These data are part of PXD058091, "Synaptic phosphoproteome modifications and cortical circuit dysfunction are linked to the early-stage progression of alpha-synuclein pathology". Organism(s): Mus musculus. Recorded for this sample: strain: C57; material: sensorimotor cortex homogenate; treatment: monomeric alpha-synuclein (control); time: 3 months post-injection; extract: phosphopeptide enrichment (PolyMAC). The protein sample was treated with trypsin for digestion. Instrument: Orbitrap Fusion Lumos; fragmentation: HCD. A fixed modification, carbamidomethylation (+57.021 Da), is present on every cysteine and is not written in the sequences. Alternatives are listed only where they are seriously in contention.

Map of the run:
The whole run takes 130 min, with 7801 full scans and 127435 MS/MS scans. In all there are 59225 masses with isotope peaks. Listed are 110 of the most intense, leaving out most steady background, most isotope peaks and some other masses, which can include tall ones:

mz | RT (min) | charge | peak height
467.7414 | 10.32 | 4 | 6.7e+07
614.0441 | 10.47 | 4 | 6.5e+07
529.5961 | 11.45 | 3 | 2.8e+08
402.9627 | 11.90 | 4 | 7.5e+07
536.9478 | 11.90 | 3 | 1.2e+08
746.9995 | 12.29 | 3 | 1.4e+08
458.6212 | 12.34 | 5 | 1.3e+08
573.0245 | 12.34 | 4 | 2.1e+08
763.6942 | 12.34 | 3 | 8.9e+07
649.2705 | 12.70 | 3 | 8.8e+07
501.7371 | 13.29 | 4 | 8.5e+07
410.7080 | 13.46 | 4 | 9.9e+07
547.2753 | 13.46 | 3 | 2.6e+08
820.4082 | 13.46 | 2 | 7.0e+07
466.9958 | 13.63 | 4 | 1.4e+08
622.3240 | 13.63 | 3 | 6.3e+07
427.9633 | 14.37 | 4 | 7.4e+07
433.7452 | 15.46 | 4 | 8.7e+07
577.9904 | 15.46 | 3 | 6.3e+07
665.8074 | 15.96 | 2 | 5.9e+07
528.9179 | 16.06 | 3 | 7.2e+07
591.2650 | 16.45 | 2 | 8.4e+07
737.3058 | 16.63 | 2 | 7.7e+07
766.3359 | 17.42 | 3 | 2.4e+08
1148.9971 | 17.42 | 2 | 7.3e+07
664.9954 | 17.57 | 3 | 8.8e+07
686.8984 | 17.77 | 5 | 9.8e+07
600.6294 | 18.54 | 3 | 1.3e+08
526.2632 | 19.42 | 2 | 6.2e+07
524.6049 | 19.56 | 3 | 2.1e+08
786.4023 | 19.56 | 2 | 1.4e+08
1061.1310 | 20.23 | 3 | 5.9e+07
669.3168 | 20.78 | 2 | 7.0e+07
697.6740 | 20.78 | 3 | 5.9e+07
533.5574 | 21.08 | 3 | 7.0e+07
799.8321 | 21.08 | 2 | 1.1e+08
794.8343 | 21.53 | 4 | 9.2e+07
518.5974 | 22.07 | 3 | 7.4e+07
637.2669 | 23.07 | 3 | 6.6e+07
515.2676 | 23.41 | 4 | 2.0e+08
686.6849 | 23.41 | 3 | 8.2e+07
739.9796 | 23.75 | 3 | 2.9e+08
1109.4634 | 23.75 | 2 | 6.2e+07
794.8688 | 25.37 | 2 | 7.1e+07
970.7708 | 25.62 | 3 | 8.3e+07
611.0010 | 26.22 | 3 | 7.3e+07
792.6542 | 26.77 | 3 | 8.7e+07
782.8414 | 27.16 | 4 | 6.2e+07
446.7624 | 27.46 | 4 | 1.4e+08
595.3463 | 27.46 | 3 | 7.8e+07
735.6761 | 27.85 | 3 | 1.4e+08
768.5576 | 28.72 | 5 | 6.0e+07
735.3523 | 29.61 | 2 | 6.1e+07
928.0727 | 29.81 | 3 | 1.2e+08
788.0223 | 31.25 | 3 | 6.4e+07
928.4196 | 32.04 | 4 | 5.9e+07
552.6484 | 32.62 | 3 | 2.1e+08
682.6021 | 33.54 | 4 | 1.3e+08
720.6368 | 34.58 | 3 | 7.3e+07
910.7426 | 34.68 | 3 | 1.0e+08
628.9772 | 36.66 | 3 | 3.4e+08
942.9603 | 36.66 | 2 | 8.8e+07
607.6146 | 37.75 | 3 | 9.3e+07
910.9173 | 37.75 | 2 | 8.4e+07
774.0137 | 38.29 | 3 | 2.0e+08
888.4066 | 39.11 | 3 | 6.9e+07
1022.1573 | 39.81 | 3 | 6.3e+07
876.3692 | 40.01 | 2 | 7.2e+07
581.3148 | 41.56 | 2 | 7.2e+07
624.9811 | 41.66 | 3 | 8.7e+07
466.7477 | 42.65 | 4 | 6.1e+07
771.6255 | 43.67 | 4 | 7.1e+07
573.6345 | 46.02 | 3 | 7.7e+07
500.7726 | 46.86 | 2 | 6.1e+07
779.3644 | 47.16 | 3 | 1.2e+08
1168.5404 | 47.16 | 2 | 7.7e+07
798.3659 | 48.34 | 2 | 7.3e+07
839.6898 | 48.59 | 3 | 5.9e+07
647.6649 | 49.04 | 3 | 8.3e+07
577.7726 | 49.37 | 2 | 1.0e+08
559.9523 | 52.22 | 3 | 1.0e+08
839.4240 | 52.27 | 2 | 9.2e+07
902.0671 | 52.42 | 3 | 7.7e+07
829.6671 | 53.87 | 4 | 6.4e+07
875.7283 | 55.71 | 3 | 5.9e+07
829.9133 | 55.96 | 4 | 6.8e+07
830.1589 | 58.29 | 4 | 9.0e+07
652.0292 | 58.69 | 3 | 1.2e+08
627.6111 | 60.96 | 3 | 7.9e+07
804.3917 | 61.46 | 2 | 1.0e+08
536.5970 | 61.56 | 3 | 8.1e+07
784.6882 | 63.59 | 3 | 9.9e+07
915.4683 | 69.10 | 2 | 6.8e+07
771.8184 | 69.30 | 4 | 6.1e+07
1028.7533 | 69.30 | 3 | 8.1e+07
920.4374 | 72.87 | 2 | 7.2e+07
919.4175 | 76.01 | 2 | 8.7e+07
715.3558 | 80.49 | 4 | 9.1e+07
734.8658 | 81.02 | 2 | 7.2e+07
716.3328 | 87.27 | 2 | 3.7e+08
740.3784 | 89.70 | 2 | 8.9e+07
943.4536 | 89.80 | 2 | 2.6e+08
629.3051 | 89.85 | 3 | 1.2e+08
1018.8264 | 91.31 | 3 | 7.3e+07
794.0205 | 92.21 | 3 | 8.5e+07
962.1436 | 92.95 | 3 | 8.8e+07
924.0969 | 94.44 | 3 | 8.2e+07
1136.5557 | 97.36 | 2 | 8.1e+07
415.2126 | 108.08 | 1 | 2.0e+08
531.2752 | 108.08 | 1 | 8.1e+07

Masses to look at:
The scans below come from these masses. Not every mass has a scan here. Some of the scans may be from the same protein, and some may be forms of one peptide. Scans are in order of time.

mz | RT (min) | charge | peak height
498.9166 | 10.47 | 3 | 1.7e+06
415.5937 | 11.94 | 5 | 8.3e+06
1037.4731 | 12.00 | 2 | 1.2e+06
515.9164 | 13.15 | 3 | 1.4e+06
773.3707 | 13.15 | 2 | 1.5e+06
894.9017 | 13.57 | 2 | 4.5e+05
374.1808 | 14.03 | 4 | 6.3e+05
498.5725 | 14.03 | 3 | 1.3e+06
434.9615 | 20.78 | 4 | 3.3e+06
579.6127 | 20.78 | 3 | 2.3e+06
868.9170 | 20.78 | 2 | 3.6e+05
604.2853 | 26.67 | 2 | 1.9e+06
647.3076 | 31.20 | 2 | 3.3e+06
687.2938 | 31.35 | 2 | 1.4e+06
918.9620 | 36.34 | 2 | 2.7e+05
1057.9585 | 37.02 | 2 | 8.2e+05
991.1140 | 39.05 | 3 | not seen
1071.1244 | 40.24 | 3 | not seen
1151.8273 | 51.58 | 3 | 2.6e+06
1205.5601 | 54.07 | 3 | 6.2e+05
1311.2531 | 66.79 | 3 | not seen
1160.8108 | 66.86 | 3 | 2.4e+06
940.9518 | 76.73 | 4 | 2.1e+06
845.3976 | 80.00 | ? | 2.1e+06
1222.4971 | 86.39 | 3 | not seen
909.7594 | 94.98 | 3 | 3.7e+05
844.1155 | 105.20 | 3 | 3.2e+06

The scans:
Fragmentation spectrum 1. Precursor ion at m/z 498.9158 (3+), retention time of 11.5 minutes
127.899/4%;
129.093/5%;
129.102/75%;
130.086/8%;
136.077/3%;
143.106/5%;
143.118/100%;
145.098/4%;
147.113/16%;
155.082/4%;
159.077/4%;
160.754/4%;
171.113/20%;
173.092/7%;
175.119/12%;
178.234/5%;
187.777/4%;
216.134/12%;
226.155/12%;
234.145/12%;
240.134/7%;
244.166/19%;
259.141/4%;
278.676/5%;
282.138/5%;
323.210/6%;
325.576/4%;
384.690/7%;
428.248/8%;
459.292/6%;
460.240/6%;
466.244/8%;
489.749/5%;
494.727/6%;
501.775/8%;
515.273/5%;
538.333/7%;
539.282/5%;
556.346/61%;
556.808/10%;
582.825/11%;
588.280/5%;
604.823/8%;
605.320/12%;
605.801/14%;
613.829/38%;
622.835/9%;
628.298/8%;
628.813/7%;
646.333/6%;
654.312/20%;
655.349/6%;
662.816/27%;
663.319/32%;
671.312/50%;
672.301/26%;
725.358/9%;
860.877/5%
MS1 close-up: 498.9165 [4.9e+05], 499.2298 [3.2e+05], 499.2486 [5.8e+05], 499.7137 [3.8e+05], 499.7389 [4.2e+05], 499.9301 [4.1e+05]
Peak assignments: y1+ +K at 147.113, y2+ +S at 234.145, y4+ +PK at 459.292, y5+ +P at 556.346, y5++ at 278.676, y10++ at 605.801, y11++ +N at 662.816, b2+ +AV at 171.113, y1-H2O+ at 129.102, y1-NH3+ at 130.086, y2-H2O+ at 216.134, y5-H2O+ at 538.333, y10-H3PO4++ at 556.808, y11-H3PO4++ at 613.829, a2+ at 143.118, int PK at 226.155, int PPK at 323.210, y11++ isotope at 663.319
Peptide: AVNSTRET(ph)PPKSK
Confidence: fair
Other contenders: AVNS(ph)TRETPPKSK (speculative); AVNST(ph)RETPPKSK (speculative)

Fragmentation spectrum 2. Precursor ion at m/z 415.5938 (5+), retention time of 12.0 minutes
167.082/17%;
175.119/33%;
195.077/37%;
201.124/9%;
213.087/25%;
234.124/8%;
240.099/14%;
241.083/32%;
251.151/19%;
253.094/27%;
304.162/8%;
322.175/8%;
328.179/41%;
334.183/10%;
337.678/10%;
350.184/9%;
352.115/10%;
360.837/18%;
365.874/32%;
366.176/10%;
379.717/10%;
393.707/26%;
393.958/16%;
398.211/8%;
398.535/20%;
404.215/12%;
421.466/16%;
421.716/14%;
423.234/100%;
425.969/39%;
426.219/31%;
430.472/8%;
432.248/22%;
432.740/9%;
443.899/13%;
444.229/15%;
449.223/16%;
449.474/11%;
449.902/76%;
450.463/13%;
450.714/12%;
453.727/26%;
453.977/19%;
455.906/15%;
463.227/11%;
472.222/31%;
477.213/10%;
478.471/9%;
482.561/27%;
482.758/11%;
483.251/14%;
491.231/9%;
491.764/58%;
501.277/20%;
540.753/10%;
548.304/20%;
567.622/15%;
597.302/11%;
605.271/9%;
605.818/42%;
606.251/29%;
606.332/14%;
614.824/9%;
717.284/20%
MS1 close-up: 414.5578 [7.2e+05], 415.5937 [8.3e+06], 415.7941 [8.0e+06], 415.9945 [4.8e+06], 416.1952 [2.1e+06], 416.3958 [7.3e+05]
Peak assignments: y1+ +R at 175.119, y2+ +E at 304.162, y7++ at 472.222, y8++ +H at 540.753, y8+++ at 360.837, y9+++ +I at 398.535, y11+++ +HD at 482.561, y4-H3PO4+ at 501.277, y6-H3PO4++ at 379.717, y7-H3PO4++ at 423.234, y8-H3PO4++ at 491.764, y9-H3PO4++ at 548.304, y10-H3PO4++ at 605.818, b2-H2O+ at 241.083, int LHD at 366.176
Peptide: EEQELHDIHSTRS(ph)KER
Confidence: fair
Other contenders: EEQELHDIHST(ph)RSKER (speculative); EEQELHDIHS(ph)TRSKER (speculative)

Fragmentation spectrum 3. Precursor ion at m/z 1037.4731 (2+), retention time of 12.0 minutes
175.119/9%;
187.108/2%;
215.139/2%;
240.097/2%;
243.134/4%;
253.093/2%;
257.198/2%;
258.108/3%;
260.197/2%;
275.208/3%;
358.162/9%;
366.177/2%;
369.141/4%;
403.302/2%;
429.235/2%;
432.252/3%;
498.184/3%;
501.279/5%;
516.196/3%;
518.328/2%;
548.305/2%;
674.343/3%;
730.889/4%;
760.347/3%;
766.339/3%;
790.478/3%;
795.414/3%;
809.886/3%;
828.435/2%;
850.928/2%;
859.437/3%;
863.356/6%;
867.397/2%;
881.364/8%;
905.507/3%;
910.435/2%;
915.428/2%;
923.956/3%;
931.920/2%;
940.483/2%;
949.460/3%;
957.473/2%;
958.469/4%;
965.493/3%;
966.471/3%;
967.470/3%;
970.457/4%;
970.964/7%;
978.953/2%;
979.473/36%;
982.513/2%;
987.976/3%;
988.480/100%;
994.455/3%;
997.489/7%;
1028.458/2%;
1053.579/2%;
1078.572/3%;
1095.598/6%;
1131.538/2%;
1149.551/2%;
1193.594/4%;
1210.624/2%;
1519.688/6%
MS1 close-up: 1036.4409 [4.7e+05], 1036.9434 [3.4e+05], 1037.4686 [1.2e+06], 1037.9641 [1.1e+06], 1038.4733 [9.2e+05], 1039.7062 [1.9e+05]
Peak assignments: y1+ +R at 175.119, y3+ +KE at 432.252, y9+ at 1193.594, b4+ at 516.196, b6+ +LH at 766.339, b7+ +D at 881.364, b8+ +I at 994.455, y4-H3PO4+ at 501.279, y8-H3PO4+ at 982.513, y9-H3PO4+ at 1095.598, y9-H3PO4++ at 548.305, y10-H3PO4+ at 1210.624, y11-H3PO4++ at 674.343, y12-H3PO4++ at 730.889, y13-H3PO4++ at 795.414, y14-H3PO4++ at 859.437, y15-H3PO4++ at 923.956, b3-H2O+ at 369.141, b4-H2O+ at 498.184, b7-H2O+ at 863.356, parent-H3PO4++ at 988.480, parent-H2O++ at 1028.458, int EL-CO at 215.139, int EQ-H2O at 240.097, int EL at 243.134, int HD at 253.093, int EQ at 258.108, int LHD at 366.177
Peptide: EEQELHDIHSTRS(ph)KER
Confidence: tentative
Other contenders: EEQELHDIHS(ph)TRSKER (speculative); EEQELHDIHST(ph)RSKER (speculative)

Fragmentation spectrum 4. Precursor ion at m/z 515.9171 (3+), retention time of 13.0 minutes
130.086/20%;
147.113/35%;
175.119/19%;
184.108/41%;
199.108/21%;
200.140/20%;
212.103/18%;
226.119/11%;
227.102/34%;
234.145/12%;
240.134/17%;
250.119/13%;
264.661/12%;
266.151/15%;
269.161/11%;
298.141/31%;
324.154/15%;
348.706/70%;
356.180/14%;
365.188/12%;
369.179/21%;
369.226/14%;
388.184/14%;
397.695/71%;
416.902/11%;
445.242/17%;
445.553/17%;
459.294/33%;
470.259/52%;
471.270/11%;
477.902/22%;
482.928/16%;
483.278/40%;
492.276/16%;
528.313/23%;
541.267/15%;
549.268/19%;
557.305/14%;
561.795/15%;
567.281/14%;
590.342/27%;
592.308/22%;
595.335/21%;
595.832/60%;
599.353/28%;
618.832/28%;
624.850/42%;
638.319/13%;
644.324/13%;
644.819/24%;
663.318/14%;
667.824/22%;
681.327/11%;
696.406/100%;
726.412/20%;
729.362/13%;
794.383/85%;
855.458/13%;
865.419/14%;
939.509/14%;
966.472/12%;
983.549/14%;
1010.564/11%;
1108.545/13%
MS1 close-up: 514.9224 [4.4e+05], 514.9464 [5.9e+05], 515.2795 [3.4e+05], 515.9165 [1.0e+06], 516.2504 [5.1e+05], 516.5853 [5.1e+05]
Peak assignments: y1+ +K at 147.113, y2+ +S at 234.145, y4+ +PK at 459.294, y7+ +PAS(ph) at 794.383, y7++ at 397.695, y8+ +A at 865.419, y9+ +T at 966.472, y11+ +AA at 1108.545, y13++ +PE at 667.824, y13+++ at 445.553, y14+++ +P at 477.902, b2+ +NP at 212.103, b7+ at 681.327, y1-NH3+ at 130.086, y5-H3PO4+ at 528.313, y5-H3PO4++ at 264.661, y6-H3PO4+ at 599.353, y7-H3PO4+ at 696.406, y7-H3PO4++ at 348.706, y11-H3PO4+ at 1010.564, y13-H3PO4++ at 618.832, b7-H2O+ at 663.318, a2+ at 184.108, int PE-CO at 199.108, int PE at 227.102, int APA at 240.134, int PEA at 298.141, int PPE at 324.154, int PEAA at 369.179, int PEAATA at 541.267, int PPEAAT at 567.281
Peptide: NPPEAATAPAS(ph)PKSK
Confidence: firm
Other contenders: none

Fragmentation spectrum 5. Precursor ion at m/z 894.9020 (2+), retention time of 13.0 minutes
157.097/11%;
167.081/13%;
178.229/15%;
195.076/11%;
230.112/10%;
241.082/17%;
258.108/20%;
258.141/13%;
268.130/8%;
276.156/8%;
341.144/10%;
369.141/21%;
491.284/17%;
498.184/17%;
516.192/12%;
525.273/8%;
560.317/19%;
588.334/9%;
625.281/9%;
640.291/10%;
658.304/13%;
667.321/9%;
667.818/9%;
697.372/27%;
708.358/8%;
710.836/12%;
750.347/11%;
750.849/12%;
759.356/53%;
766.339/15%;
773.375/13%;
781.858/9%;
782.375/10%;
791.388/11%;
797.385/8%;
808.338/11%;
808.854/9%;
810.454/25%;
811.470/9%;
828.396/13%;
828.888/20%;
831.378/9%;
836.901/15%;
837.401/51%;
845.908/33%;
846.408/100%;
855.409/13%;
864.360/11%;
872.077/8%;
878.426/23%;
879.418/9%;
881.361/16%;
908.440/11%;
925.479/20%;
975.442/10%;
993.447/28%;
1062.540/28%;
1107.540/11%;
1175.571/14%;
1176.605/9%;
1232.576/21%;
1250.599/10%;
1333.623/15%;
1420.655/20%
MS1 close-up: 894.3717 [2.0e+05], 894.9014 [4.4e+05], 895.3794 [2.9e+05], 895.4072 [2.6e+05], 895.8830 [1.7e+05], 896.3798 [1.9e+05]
Peak assignments: y5+ at 658.304, y7+ +IH at 908.440, b4+ at 516.192, b6+ +LH at 766.339, b7+ +D at 881.361, y5-H3PO4+ at 560.317, y5-H2O+ at 640.291, y6-H3PO4+ at 697.372, y7-H3PO4+ at 810.454, y8-H3PO4+ at 925.479, y9-H3PO4+ at 1062.540, b2-H2O+ at 241.082, b3-H2O+ at 369.141, b4-H2O+ at 498.184, parent-H3PO4++ at 845.908
Peptide: EEQELHDIHSTRS(ph)K
Confidence: tentative
Other contenders: EEQELHDIHS(ph)TRSK (speculative); EEQELHDIHST(ph)RSK (speculative)

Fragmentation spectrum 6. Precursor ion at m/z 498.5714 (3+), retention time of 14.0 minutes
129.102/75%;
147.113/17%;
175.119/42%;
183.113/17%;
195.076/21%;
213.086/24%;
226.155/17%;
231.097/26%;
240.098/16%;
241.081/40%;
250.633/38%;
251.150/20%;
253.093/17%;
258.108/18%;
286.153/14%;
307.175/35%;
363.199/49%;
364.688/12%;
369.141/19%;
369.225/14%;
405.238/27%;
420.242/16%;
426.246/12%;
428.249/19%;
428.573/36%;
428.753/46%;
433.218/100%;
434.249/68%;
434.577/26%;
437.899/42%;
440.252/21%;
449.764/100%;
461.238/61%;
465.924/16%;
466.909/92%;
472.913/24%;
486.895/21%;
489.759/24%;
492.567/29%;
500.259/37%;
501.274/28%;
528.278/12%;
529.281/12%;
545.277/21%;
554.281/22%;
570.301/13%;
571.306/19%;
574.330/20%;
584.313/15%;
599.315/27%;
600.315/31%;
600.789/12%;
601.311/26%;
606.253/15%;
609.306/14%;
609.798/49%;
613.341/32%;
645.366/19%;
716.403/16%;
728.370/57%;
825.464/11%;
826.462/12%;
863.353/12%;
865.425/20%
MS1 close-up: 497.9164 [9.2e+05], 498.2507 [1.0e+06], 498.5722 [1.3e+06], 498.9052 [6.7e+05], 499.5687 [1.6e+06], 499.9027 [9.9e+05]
Peak assignments: y1+ +R at 175.119, y3+ +ST at 363.199, y4+ +H at 500.259, y4++ at 250.633, y5+ +I at 613.341, y5++ at 307.175, y6+ +D at 728.370, y6++ at 364.688, y7+ +H at 865.425, y7++ at 433.218, y8++ +L at 489.759, y9++ +E at 554.281, y9-H2O++ at 545.277, y10-H2O++ at 609.306, y10-NH3++ at 609.798, b2-H2O+ at 241.081, b3-H2O+ at 369.141, b7-H2O+ at 863.353, a2+ at 231.097, parent-H2O+++ at 492.567
Peptide: EEQELHDIHSTR
Confidence: firm
Other contenders: none

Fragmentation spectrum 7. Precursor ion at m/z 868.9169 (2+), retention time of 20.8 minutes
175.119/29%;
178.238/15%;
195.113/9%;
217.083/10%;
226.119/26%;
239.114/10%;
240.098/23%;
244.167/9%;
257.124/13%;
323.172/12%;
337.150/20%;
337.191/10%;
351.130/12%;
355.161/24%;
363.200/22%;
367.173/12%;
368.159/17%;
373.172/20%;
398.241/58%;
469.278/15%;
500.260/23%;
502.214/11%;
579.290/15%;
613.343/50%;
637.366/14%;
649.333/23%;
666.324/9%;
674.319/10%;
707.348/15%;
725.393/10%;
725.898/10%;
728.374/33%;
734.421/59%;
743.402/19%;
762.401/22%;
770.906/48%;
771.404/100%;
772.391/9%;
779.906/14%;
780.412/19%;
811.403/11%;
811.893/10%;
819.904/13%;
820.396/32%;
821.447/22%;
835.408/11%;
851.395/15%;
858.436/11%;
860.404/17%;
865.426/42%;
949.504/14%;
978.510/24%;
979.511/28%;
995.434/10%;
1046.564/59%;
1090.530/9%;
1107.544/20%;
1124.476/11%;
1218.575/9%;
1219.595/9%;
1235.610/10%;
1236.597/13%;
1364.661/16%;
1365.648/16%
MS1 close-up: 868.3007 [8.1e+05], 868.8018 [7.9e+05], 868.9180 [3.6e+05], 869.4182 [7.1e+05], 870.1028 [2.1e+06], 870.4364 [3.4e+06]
Against scan 6, this peptide measures about 243.13 Da heavier. Recurring here: that scan's y1+, y3+, y4+, y5+, y6+ and y7+.
Peak assignments: y1+ +R at 175.119, y3+ +ST at 363.200, y4+ +H at 500.260, y5+ +I at 613.343, y6+ +D at 728.374, y7+ +H at 865.426, y8+ +L at 978.510, y9+ +E at 1107.544, y10+ +Q at 1235.610, y11+ +E at 1364.661, y13++ +KE at 811.403, b3+ +(fo)-SKE at 373.172, b4+ +E at 502.214, b9+ at 1124.476, y9-NH3+ at 1090.530, y10-NH3+ at 1218.575, y11-NH3++ at 674.319, b2-H2O+ at 226.119, b3-H2O+ at 355.161, parent-NH3++ at 860.404, y8+ isotope at 979.511
Peptide: (fo)-SKEEQELHDIHSTR
Confidence: good
Other contenders: none

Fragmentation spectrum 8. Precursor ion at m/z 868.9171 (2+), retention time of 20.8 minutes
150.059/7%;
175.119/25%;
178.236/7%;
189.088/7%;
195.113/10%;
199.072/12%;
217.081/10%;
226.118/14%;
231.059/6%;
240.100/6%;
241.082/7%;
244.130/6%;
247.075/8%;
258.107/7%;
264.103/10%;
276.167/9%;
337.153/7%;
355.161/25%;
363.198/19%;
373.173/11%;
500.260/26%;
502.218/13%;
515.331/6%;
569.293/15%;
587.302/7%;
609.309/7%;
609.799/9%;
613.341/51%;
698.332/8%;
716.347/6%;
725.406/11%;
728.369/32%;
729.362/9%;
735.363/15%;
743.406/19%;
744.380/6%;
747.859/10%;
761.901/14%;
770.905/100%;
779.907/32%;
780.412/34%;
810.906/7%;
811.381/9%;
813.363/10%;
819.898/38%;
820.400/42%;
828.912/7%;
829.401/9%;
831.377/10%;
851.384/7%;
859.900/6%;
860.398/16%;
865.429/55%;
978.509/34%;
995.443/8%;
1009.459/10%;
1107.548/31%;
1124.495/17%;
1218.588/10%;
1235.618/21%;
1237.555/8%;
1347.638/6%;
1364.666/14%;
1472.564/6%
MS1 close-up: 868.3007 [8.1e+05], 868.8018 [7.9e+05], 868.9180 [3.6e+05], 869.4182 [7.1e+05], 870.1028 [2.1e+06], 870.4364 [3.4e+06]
The same precursor as scan 7 and at about the same time. Shared peaks include that scan's y4+, y5+, y6+, y7+, y8+, y9+, y10+ and y11+.
Peak assignments: y1+ +R at 175.119, y2+ +T at 276.167, y3+ +S at 363.198, y4+ +H at 500.260, y5+ +I at 613.341, y6+ +D at 728.369, y7+ +H at 865.429, y8+ +L at 978.509, y9+ +E at 1107.548, y10+ +Q at 1235.618, y11+ +E at 1364.666, b2+ +(fo)-SK at 244.130, b3+ +E at 373.173, b4+ +E at 502.218, b8+ at 1009.459, b9+ +D at 1124.495, b10+ +I at 1237.555, y10-NH3+ at 1218.588, y10-H2O++ at 609.309, y10-NH3++ at 609.799, y11-NH3+ at 1347.638, b2-H2O+ at 226.118, b3-H2O+ at 355.161, parent-H2O++ at 859.900, parent-NH3++ at 860.398, int ST at 189.088, int EQ-H2O at 240.100, int EQ at 258.107
Peptide: (fo)-SKEEQELHDIHSTR
Confidence: good
Other contenders: none

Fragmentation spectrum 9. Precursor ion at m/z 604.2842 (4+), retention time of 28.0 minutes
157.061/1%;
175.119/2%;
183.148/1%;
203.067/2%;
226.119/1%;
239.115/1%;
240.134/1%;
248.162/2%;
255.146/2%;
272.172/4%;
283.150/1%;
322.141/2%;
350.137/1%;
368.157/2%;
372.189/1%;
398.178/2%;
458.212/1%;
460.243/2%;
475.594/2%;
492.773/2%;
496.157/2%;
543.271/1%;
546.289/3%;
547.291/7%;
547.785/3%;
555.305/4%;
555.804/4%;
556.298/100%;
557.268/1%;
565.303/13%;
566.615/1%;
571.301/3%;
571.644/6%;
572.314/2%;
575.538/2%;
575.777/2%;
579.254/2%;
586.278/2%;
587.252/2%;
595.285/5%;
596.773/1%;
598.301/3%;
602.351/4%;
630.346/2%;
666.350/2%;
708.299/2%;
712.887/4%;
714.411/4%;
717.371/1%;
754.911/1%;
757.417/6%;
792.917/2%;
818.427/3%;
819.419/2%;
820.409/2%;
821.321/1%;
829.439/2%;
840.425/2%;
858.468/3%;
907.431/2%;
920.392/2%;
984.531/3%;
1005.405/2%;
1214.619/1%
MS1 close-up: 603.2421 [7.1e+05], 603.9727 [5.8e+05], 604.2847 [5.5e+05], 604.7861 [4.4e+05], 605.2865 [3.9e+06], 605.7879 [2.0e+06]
Peak assignments: y2+ +TK at 248.162, y6+ at 630.346, y9+ +PEK at 984.531, y9++ at 492.773, y11+ +TE at 1214.619, y13++ +PL at 712.887, y13+++ at 475.594, b2+ +HT at 239.115, b3+ +E at 368.157, b5+ +PN at 579.254, b6+ +E at 708.299, y5-NH3+ at 556.298
Peptide: HTEPNETT(ph)PLTEPEKGPVETK
Confidence: fair
Other contenders: HTEPNET(ph)TPLTEPEKGPVETK (speculative)

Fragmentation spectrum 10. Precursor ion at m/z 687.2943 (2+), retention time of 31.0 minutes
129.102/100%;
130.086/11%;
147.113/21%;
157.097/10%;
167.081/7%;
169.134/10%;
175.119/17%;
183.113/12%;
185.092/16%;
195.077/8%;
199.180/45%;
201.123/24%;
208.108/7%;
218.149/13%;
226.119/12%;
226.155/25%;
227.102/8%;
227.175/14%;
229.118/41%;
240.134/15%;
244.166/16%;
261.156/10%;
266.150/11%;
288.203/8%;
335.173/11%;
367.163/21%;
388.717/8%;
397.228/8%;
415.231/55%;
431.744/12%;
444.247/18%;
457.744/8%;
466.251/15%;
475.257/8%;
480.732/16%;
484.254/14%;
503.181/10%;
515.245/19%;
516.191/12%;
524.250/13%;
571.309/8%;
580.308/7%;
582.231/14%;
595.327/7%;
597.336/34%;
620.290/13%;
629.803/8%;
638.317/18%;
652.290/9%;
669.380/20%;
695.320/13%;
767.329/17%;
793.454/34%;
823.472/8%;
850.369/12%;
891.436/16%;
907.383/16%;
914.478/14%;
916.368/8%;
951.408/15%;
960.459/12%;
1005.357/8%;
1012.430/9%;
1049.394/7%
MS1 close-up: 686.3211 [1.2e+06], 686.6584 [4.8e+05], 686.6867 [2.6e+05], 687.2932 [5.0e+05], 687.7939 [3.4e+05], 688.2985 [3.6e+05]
Peak assignments: y1+ +K at 147.113, y2+ +N at 261.156, y4+ +PG at 415.231, y5+ +S(ph) at 582.231, y6+ +L at 695.320, y8+ +PV at 891.436, b2+ +LD at 229.118, y1-H2O+ at 129.102, y1-NH3+ at 130.086, y5-H3PO4+ at 484.254, y6-H3PO4+ at 597.336, y8-H3PO4+ at 793.454, y8-H3PO4++ at 397.228, y9-H3PO4+ at 960.459, y9-H3PO4++ at 480.732, y10-H3PO4++ at 524.250, a2+ at 201.123
Peptide: LDSS(ph)PVLS(ph)PGNK
Confidence: firm
Other contenders: none

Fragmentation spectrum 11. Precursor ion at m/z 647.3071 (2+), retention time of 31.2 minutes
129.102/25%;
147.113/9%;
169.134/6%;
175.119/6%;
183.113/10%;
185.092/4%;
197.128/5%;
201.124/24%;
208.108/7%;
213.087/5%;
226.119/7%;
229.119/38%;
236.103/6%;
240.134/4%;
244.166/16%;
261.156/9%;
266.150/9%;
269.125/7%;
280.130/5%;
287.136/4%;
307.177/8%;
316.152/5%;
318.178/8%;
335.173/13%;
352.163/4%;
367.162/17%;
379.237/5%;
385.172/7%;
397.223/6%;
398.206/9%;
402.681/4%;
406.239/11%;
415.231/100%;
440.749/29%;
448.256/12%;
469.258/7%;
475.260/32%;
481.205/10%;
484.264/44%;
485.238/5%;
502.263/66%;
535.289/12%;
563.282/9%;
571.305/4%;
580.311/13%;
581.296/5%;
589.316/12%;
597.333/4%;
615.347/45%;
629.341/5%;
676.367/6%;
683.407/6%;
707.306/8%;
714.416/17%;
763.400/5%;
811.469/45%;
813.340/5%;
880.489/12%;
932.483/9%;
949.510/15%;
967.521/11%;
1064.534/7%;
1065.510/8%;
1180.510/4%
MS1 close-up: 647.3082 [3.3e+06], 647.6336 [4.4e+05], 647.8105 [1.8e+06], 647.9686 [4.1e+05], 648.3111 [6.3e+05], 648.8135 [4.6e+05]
Against scan 10, this peptide measures about 79.97 Da lighter. Shared peaks include scan 10's b2+, y1+, y2+ and y4+. Moved by the same mass: scan 10's y5+ to 502.263, y6+ to 615.347, y8+ to 811.469.
Peak assignments: y1+ +K at 147.113, y2+ +N at 261.156, y3+ +G at 318.178, y4+ +P at 415.231, y5+ +S at 502.263, y6+ +L at 615.347, y7+ +V at 714.416, y8+ +P at 811.469, y8++ at 406.239, b2+ +LD at 229.119, b3+ +S at 316.152, y1-H2O+ at 129.102, y4-H2O+ at 397.223, y4-NH3+ at 398.206, y5-NH3+ at 485.238, y6-H2O+ at 597.333, y9-H3PO4+ at 880.489, y9-H3PO4++ at 440.749, y10-H3PO4+ at 967.521, y10-H3PO4++ at 484.264, b4-H3PO4+ at 385.172, b6-H3PO4+ at 581.296, a2+ at 201.124, int PV-CO at 169.134, int SP at 185.092, int PV at 197.128, int PGN at 269.125
Peptide: LDSS(ph)PVLSPGNK
Confidence: firm
Other contenders: none

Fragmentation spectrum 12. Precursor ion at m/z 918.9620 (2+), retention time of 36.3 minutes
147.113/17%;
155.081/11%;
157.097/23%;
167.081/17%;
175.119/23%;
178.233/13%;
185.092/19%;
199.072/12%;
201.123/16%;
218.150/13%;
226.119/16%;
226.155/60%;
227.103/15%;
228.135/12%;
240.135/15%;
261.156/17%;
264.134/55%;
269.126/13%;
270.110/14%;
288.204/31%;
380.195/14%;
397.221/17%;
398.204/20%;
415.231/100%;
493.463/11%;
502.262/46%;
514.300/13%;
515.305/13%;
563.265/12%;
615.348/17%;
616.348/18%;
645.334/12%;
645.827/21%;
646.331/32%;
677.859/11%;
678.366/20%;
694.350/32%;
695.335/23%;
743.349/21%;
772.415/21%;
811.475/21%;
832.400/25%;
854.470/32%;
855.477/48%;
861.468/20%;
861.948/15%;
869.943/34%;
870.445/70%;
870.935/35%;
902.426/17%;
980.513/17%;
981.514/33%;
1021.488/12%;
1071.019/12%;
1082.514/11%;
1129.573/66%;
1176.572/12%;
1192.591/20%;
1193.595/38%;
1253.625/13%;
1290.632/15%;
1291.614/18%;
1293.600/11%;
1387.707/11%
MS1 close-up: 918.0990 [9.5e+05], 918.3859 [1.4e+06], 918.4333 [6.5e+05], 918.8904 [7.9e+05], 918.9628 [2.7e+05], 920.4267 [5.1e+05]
Relative to scan 10, the neutral mass is about 463.34 Da heavier. The peaks in common include scan 10's y1+, y2+ and y4+.
Peak assignments: y1+ +K at 147.113, y2+ +N at 261.156, y4+ +PG at 415.231, y5+ +S at 502.262, y6+ +L at 615.348, y8+ +PV at 811.475, y12+ at 1293.600, b2+ +VG at 157.097, b3+ +A at 228.135, b8+ at 772.415, y4-H2O+ at 397.221, y16-NH3++ at 832.400, b5-H2O+ at 398.204, int PGN at 269.126
Peptide: VGASTKLDS(ph)SPVLSPGNK
Confidence: tentative
Other contenders: VGASTKLDSS(ph)PVLSPGNK (tentative)

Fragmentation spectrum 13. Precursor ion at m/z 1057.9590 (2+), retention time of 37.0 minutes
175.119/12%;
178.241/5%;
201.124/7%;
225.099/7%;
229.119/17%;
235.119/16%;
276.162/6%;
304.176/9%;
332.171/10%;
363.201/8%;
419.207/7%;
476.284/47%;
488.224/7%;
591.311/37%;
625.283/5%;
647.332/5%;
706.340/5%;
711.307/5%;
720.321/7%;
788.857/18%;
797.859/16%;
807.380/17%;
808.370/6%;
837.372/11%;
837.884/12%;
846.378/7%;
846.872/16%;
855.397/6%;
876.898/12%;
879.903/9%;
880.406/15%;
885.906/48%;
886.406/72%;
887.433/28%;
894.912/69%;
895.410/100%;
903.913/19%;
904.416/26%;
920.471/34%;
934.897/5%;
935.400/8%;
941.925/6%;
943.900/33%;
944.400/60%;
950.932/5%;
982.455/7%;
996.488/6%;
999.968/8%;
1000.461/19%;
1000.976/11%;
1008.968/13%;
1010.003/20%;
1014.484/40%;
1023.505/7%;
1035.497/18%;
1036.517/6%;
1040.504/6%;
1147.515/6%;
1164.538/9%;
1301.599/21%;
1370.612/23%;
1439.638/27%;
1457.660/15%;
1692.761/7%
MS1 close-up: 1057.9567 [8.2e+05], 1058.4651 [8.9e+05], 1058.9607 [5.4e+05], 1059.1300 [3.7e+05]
Peak assignments: y1+ +R at 175.119, y3+ +ST at 363.201, y4+ +L at 476.284, y5+ +D at 591.311, y6+ +D at 706.340, y7+ +T at 807.380, y8+ +L at 920.471, y9+ +D at 1035.497, y10+ +E at 1164.538, y11+ +H at 1301.599, y16++ at 943.900, b2+ +VE at 229.119, y10-NH3+ at 1147.515, y12-H3PO4+ at 1370.612, y13-H3PO4+ at 1457.660, y14-H3PO4++ at 797.859, y16-H3PO4++ at 894.912, y16-H2O++ at 934.897, a2+ at 201.124, parent-H3PO4++ at 1008.968, int PPH at 332.171, int PPHS at 419.207, y16-H3PO4++ isotope at 895.410, y16-H2O++ isotope at 935.400, y16++ isotope at 944.400
Peptide: VEPPHSS(ph)HEDLTDDLSTR
Confidence: fair
Other contenders: VEPPHS(ph)SHEDLTDDLSTR (speculative)

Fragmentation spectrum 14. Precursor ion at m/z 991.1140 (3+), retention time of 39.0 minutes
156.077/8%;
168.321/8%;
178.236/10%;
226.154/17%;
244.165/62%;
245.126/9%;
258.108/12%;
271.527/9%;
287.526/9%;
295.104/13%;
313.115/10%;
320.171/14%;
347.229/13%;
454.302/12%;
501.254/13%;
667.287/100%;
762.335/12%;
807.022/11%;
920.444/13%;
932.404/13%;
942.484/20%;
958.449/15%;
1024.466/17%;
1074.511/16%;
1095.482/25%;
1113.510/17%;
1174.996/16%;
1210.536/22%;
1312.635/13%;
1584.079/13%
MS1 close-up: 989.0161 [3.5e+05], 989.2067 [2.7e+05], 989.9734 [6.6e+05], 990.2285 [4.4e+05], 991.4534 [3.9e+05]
Peak assignments: y2+ +PK at 244.165, y4+ +PL at 454.302, b2+ +YR at 320.171, y2-H2O+ at 226.154, b5-H3PO4+ at 667.287, b8-H3PO4+ at 1024.466, b9-H3PO4+ at 1095.482
Peptide: YRDYS(ph)PPYAPSHQQYSSSHNAPLPK isolated at M+1
Confidence: fair
Other contenders: none

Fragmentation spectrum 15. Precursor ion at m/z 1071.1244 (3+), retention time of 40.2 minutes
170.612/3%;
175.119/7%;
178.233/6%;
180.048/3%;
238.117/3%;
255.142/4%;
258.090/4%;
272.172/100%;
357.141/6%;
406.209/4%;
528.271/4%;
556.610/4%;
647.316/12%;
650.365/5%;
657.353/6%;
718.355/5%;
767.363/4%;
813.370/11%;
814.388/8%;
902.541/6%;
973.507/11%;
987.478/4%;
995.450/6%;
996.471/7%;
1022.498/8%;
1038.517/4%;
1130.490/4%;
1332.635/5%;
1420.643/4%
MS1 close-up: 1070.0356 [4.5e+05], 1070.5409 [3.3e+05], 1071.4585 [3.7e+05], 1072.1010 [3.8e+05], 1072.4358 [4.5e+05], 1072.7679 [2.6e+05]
Peak assignments: y1+ +R at 175.119, y2+ +P at 272.172, y5+ +PYD at 647.316, y6+ +A at 718.355, y9+ +PAT at 987.478, y2-NH3+ at 255.142, b10-H3PO4+ at 995.450, int PC at 258.090, int PSGD at 357.141
Peptide: AAKPCPTEAS(ph)PPAASPSGDSS(ph)PPATAPYDPR isolated at M+1
Confidence: speculative
Other contenders: AAKPCPTEAS(ph)PPAAS(ph)PSGDSSPPATAPYDPR isolated at M+1 (speculative); AAKPCPTEASPPAAS(ph)PSGDSS(ph)PPATAPYDPR isolated at M+1 (speculative); AAKPCPTEAS(ph)PPAASPSGDS(ph)SPPATAPYDPR isolated at M+1 (speculative)

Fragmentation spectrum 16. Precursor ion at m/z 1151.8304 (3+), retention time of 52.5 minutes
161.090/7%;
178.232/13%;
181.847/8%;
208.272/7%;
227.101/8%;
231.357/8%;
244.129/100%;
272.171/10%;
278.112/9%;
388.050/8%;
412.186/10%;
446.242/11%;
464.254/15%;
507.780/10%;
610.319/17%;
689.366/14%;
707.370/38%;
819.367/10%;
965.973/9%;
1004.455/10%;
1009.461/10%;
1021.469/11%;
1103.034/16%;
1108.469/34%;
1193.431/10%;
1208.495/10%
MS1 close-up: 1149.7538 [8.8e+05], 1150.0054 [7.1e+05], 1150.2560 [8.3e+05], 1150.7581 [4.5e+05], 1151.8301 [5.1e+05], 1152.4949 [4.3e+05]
Peak assignments: y2+ +PQ at 244.129, y6+ at 610.319, y7+ +P at 707.370, y2-NH3+ at 227.101, y7-H2O+ at 689.366
Peptide: LEEGVASDEEEAEGAEPGS(ph)APGQEPEAPPPATPQ isolated at M+1
Confidence: speculative
Other contenders: LEEGVAS(ph)DEEEAEGAEPGSAPGQEPEAPPPATPQ isolated at M+1 (speculative)

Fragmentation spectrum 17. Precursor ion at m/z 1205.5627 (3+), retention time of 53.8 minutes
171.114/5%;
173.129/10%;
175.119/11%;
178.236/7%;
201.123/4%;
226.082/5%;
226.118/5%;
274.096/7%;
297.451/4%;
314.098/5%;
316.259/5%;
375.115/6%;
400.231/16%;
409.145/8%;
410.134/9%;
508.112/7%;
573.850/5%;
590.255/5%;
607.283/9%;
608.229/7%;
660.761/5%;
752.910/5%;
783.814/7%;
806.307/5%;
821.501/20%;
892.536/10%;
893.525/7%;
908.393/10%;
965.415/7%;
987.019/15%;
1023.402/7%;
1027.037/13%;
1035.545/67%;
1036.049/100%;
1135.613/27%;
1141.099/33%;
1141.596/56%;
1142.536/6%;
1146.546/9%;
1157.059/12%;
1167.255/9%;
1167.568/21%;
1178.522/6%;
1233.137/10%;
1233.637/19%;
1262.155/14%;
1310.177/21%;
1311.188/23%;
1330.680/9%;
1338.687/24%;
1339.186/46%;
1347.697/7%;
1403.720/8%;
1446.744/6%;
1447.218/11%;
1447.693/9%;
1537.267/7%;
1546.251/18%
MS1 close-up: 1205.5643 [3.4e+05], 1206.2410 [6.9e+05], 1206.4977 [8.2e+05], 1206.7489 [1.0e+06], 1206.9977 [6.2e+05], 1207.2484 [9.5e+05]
Peak assignments: y1+ +R at 175.119, y3+ +PQ at 400.231, y7+ at 821.501, y8+ +A at 892.536, y10+ +NE at 1135.613, y12+ +PD at 1347.697, y17++ at 987.019, y18++ +P at 1035.545, y20++ +PN at 1141.099, y22++ +PS at 1233.137, y24++ +PG at 1310.177, y25++ +G at 1338.687, y11-NH3+ at 1233.637, y12-NH3+ at 1330.680, y18-NH3++ at 1027.037, y29-NH3++ at 1537.267, b2-NH3+ at 226.082, b4-NH3+ at 508.112, y18++ isotope at 1036.049, y20++ isotope at 1141.596, y25++ isotope at 1339.186
Peptide: QNS(ph)DPTSEGPGPSPNPPSWVRPDNEAPPKVPQR
Confidence: fair
Other contenders: QNSDPT(ph)SEGPGPSPNPPSWVRPDNEAPPKVPQR (speculative); QNSDPTS(ph)EGPGPSPNPPSWVRPDNEAPPKVPQR (speculative)

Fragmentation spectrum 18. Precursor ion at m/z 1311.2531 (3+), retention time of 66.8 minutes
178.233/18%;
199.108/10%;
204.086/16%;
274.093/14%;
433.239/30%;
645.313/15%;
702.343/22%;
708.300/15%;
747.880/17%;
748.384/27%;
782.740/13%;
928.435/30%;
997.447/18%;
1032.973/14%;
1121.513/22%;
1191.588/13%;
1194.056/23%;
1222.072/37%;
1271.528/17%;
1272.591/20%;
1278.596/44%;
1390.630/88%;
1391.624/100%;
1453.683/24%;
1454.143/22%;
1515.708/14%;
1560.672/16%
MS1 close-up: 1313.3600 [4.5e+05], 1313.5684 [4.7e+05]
Peak assignments: y4+ at 433.239, y6+ +PD at 645.313, y7+ +G at 702.343, y9+ +PE at 928.435, b9+ at 1121.513, b12+ +PGD at 1390.630, y10-H3PO4+ at 997.447, y28-H3PO4++ at 1391.624
Peptide: FEDYLREPAPGDPGCGPEELRPPSPAS(ph)PEGPDTGQK isolated at M+2
Confidence: tentative
Other contenders: FEDYLREPAPGDPGCGPEELRPPS(ph)PASPEGPDTGQK isolated at M+2 (speculative)

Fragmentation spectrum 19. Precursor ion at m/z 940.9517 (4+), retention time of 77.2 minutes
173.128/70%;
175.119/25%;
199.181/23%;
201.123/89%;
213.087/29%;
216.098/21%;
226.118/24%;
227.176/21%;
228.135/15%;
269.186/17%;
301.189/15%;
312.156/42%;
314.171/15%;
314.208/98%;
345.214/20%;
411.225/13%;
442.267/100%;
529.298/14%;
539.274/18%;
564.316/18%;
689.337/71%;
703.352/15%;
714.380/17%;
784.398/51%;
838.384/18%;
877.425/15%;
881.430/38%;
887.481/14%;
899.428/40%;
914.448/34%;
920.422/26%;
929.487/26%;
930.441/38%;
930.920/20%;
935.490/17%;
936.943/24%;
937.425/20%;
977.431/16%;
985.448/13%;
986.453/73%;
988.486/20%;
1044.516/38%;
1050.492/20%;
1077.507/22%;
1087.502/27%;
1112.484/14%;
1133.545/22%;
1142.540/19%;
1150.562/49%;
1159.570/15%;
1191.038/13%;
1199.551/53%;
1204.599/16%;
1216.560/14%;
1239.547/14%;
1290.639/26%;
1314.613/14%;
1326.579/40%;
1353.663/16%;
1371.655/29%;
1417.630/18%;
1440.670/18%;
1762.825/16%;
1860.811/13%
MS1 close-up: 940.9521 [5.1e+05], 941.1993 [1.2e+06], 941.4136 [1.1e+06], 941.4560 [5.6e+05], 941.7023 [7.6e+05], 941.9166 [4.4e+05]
Peak assignments: y3+ +PTK at 345.214, y4+ +P at 442.267, y5+ +S at 529.298, y7+ +GQ at 714.380, y22++ at 1199.551, b2+ +SL at 201.123, b3+ +L at 314.208, y13-H3PO4+ at 1353.663, y17-H3PO4++ at 881.430, y18-H2O++ at 985.448, y22-H3PO4++ at 1150.562, y22-NH3++ at 1191.038, a2+ at 173.128, int PDV at 312.156, int DVV at 314.171, int PDVV at 411.225
Peptide: SLLLADSNGYTNLPDVVQPSHSPT(ph)EN(deam)SKGQSPPTK isolated at M+1
Confidence: good
Other contenders: none

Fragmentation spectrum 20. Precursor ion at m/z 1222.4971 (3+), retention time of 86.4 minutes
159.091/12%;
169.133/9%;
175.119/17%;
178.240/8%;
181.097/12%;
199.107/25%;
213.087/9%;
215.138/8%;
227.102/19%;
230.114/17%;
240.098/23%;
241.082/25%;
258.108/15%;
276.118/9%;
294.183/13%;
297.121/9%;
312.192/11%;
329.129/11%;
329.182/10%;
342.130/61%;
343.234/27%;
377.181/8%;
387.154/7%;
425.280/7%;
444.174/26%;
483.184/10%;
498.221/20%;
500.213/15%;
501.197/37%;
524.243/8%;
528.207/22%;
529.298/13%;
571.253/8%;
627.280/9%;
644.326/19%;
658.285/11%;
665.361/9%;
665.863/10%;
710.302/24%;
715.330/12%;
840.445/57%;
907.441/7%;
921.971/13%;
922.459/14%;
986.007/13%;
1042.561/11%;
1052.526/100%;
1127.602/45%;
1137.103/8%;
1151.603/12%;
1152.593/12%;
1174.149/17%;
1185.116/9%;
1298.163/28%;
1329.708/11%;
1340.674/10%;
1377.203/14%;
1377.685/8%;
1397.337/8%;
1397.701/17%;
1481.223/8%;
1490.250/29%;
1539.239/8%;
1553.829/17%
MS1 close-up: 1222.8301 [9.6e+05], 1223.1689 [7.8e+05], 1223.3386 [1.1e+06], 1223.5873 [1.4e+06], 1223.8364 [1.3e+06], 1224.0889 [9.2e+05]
Peak assignments: y3+ +PVK at 343.234, y5+ +AD at 529.298, y6+ +D at 644.326, y8+ +PV at 840.445, y10+ +PD at 1052.526, y11+ +V at 1151.603, b6+ at 658.285, int PAC at 329.129, int PED at 342.130, int PVDAD at 498.221, int PEDW at 528.207, int PACLE at 571.253, int PEDWV at 627.280, Imm-W at 159.091
Peptide: TDPACLET(ph)GQDSEDDSGEPEDWVPDPVDADPVK
Confidence: speculative
Other contenders: TDPACLETGQDS(ph)EDDSGEPEDWVPDPVDADPVK (speculative); TDPACLETGQDSEDDS(ph)GEPEDWVPDPVDADPVK (speculative); T(ph)DPACLETGQDSEDDSGEPEDWVPDPVDADPVK (speculative)

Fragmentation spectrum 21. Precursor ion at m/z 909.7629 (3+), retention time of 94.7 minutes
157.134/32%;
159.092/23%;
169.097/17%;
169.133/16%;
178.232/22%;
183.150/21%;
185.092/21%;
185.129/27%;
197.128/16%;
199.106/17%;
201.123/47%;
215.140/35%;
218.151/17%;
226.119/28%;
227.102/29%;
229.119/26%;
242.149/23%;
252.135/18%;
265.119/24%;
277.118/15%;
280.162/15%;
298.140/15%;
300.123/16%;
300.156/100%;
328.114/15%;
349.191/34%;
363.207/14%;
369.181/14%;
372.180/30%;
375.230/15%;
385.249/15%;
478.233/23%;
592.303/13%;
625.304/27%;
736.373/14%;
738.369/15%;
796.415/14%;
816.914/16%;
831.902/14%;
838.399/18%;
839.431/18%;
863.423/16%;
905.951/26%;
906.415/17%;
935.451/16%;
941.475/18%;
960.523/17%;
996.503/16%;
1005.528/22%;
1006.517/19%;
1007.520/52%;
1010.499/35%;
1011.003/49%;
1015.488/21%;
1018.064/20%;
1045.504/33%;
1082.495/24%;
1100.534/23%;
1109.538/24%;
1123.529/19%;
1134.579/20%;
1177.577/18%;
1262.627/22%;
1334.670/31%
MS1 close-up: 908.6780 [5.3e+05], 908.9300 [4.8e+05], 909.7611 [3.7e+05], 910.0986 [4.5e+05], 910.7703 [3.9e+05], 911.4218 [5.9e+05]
Peak assignments: y2+ +AK at 218.151, y3+ +M at 349.191, y4+ +E at 478.233, y5+ +F at 625.304, y7+ +TL at 839.431, y9+ +PA at 1007.520, y15++ at 831.902, y18++ +PLF at 1010.499, b2+ +IA at 185.129, b3+ +D at 300.156, y2-NH3+ at 201.123, a2+ at 157.134, int PDD at 328.114, y18++ isotope at 1011.003
Peptide: IADLQS(ph)PLFRGPDDDPATLFEMAK
Confidence: good
Other contenders: none

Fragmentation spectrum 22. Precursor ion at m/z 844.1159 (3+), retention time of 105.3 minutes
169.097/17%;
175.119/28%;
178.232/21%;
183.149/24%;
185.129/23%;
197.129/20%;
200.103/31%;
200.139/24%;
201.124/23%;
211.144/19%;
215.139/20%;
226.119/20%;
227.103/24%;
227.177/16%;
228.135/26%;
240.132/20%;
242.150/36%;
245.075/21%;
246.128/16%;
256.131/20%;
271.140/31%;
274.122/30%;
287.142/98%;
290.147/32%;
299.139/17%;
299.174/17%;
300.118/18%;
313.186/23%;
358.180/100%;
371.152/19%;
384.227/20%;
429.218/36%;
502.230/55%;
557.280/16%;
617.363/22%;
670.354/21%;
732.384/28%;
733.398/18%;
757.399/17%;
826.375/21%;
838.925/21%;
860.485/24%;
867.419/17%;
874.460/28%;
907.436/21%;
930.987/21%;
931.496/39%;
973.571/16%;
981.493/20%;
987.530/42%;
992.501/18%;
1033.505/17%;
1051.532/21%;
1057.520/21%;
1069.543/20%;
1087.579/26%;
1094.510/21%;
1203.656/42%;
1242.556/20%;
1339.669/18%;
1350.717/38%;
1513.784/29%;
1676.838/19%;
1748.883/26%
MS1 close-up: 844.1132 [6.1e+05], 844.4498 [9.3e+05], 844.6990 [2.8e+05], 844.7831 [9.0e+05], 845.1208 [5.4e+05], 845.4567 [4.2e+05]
Peak assignments: y5+ at 617.363, y6+ +D at 732.384, y7+ +K at 860.485, y8+ +L at 973.571, y10+ +TE at 1203.656, y11+ +F at 1350.717, y12+ +Y at 1513.784, y12++ at 757.399, y13+ +Y at 1676.838, y13++ at 838.925, y14++ +A at 874.460, y15++ +L at 930.987, y16++ +L at 987.530, b2+ +(ac)-MI at 287.142, b3+ +A at 358.180, b4+ +A at 429.218, b5+ +Q at 557.280, b6+ +L at 670.354, int AAQ at 271.140, int AQL at 313.186, int IAAQ at 384.227, y15++ isotope at 931.496
Peptide: (ac)-MIAAQLLAYYFTELKDDQVKK
Confidence: firm
Other contenders: none

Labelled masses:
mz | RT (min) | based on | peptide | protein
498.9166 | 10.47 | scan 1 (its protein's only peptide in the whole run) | AVNSTRET(ph)PPKSK (site uncertain) | Hp1bp3 (rests on one peptide)
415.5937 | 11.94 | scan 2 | EEQELHDIHSTRS(ph)KER (site uncertain) | Gpm6a
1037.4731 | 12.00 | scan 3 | EEQELHDIHSTRS(ph)KER (site uncertain) | Gpm6a
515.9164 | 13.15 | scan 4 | NPPEAATAPAS(ph)PKSK | Ncam1
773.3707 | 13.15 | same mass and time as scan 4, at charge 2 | NPPEAATAPAS(ph)PKSK | Ncam1
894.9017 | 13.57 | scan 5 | EEQELHDIHSTRS(ph)K (site uncertain) | Gpm6a
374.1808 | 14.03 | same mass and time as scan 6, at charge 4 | EEQELHDIHSTR | Gpm6a
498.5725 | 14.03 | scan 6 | EEQELHDIHSTR | Gpm6a
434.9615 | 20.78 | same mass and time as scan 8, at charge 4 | (fo)-SKEEQELHDIHSTR | Gpm6a
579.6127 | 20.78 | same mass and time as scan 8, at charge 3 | (fo)-SKEEQELHDIHSTR | Gpm6a
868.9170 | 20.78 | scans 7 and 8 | (fo)-SKEEQELHDIHSTR | Gpm6a
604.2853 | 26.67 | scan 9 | HTEPNETT(ph)PLTEPEKGPVETK (site uncertain) | a variant or close relative of Ncam1
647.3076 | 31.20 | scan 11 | LDSS(ph)PVLSPGNK | Mink1
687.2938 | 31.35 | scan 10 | LDSS(ph)PVLS(ph)PGNK | Mink1
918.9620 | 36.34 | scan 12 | VGASTKLDS(ph)SPVLSPGNK (site uncertain) | Mink1
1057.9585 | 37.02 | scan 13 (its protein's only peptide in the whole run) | VEPPHSS(ph)HEDLTDDLSTR (site uncertain) | Tmem94 (rests on one peptide)
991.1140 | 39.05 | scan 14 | YRDYS(ph)PPYAPSHQQYSSSHNAPLPK isolated at M+1 (uncertain) | Zc3h4, if the peptide is right
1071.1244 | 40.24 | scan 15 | AAKPCPTEAS(ph)PPAASPSGDSS(ph)PPATAPYDPR isolated at M+1 (only a guess) | Zc3h4, if the peptide is right
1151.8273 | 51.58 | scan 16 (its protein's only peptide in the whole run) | LEEGVASDEEEAEGAEPGS(ph)APGQEPEAPPPATPQ isolated at M+1 (only a guess) | Myh14, if the peptide is right (rests on one peptide)
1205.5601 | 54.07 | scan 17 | QNS(ph)DPTSEGPGPSPNPPSWVRPDNEAPPKVPQR (site uncertain) | Mink1
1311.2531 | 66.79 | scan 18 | FEDYLREPAPGDPGCGPEELRPPSPAS(ph)PEGPDTGQK isolated at M+2 (only a guess) | Oxr1, if the peptide is right
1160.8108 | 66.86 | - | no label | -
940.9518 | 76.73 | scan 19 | SLLLADSNGYTNLPDVVQPSHSPT(ph)EN(deam)SKGQSPPTK isolated at M+1 | Mink1
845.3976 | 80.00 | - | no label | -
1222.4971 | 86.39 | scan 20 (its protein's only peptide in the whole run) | TDPACLET(ph)GQDSEDDSGEPEDWVPDPVDADPVK (only a guess) | Anapc2, if the peptide is right (rests on one peptide)
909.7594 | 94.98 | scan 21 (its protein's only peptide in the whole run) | IADLQS(ph)PLFRGPDDDPATLFEMAK | Sacs (rests on one peptide)
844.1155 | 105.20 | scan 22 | (ac)-MIAAQLLAYYFTELKDDQVKK | Hk1 (or a close relative)

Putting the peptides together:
- Scans 2, 3, 5, 6, 7 and 8: 4 peptides of Neuronal membrane glycoprotein M6-a (Gpm6a, P35802). These scans cover residues 256-273 of its 278 residues.
- Scans 4 and 9: 2 peptides of Neural cell adhesion molecule 1 (Ncam1, P13595) or of its close relatives.
- Scans 10, 11, 12, 17 and 19: 4 peptides of Misshapen-like kinase 1 (Mink1, Q9JM52). These scans cover residues 642-674, 737-754 and 873-907 of its 1308 residues.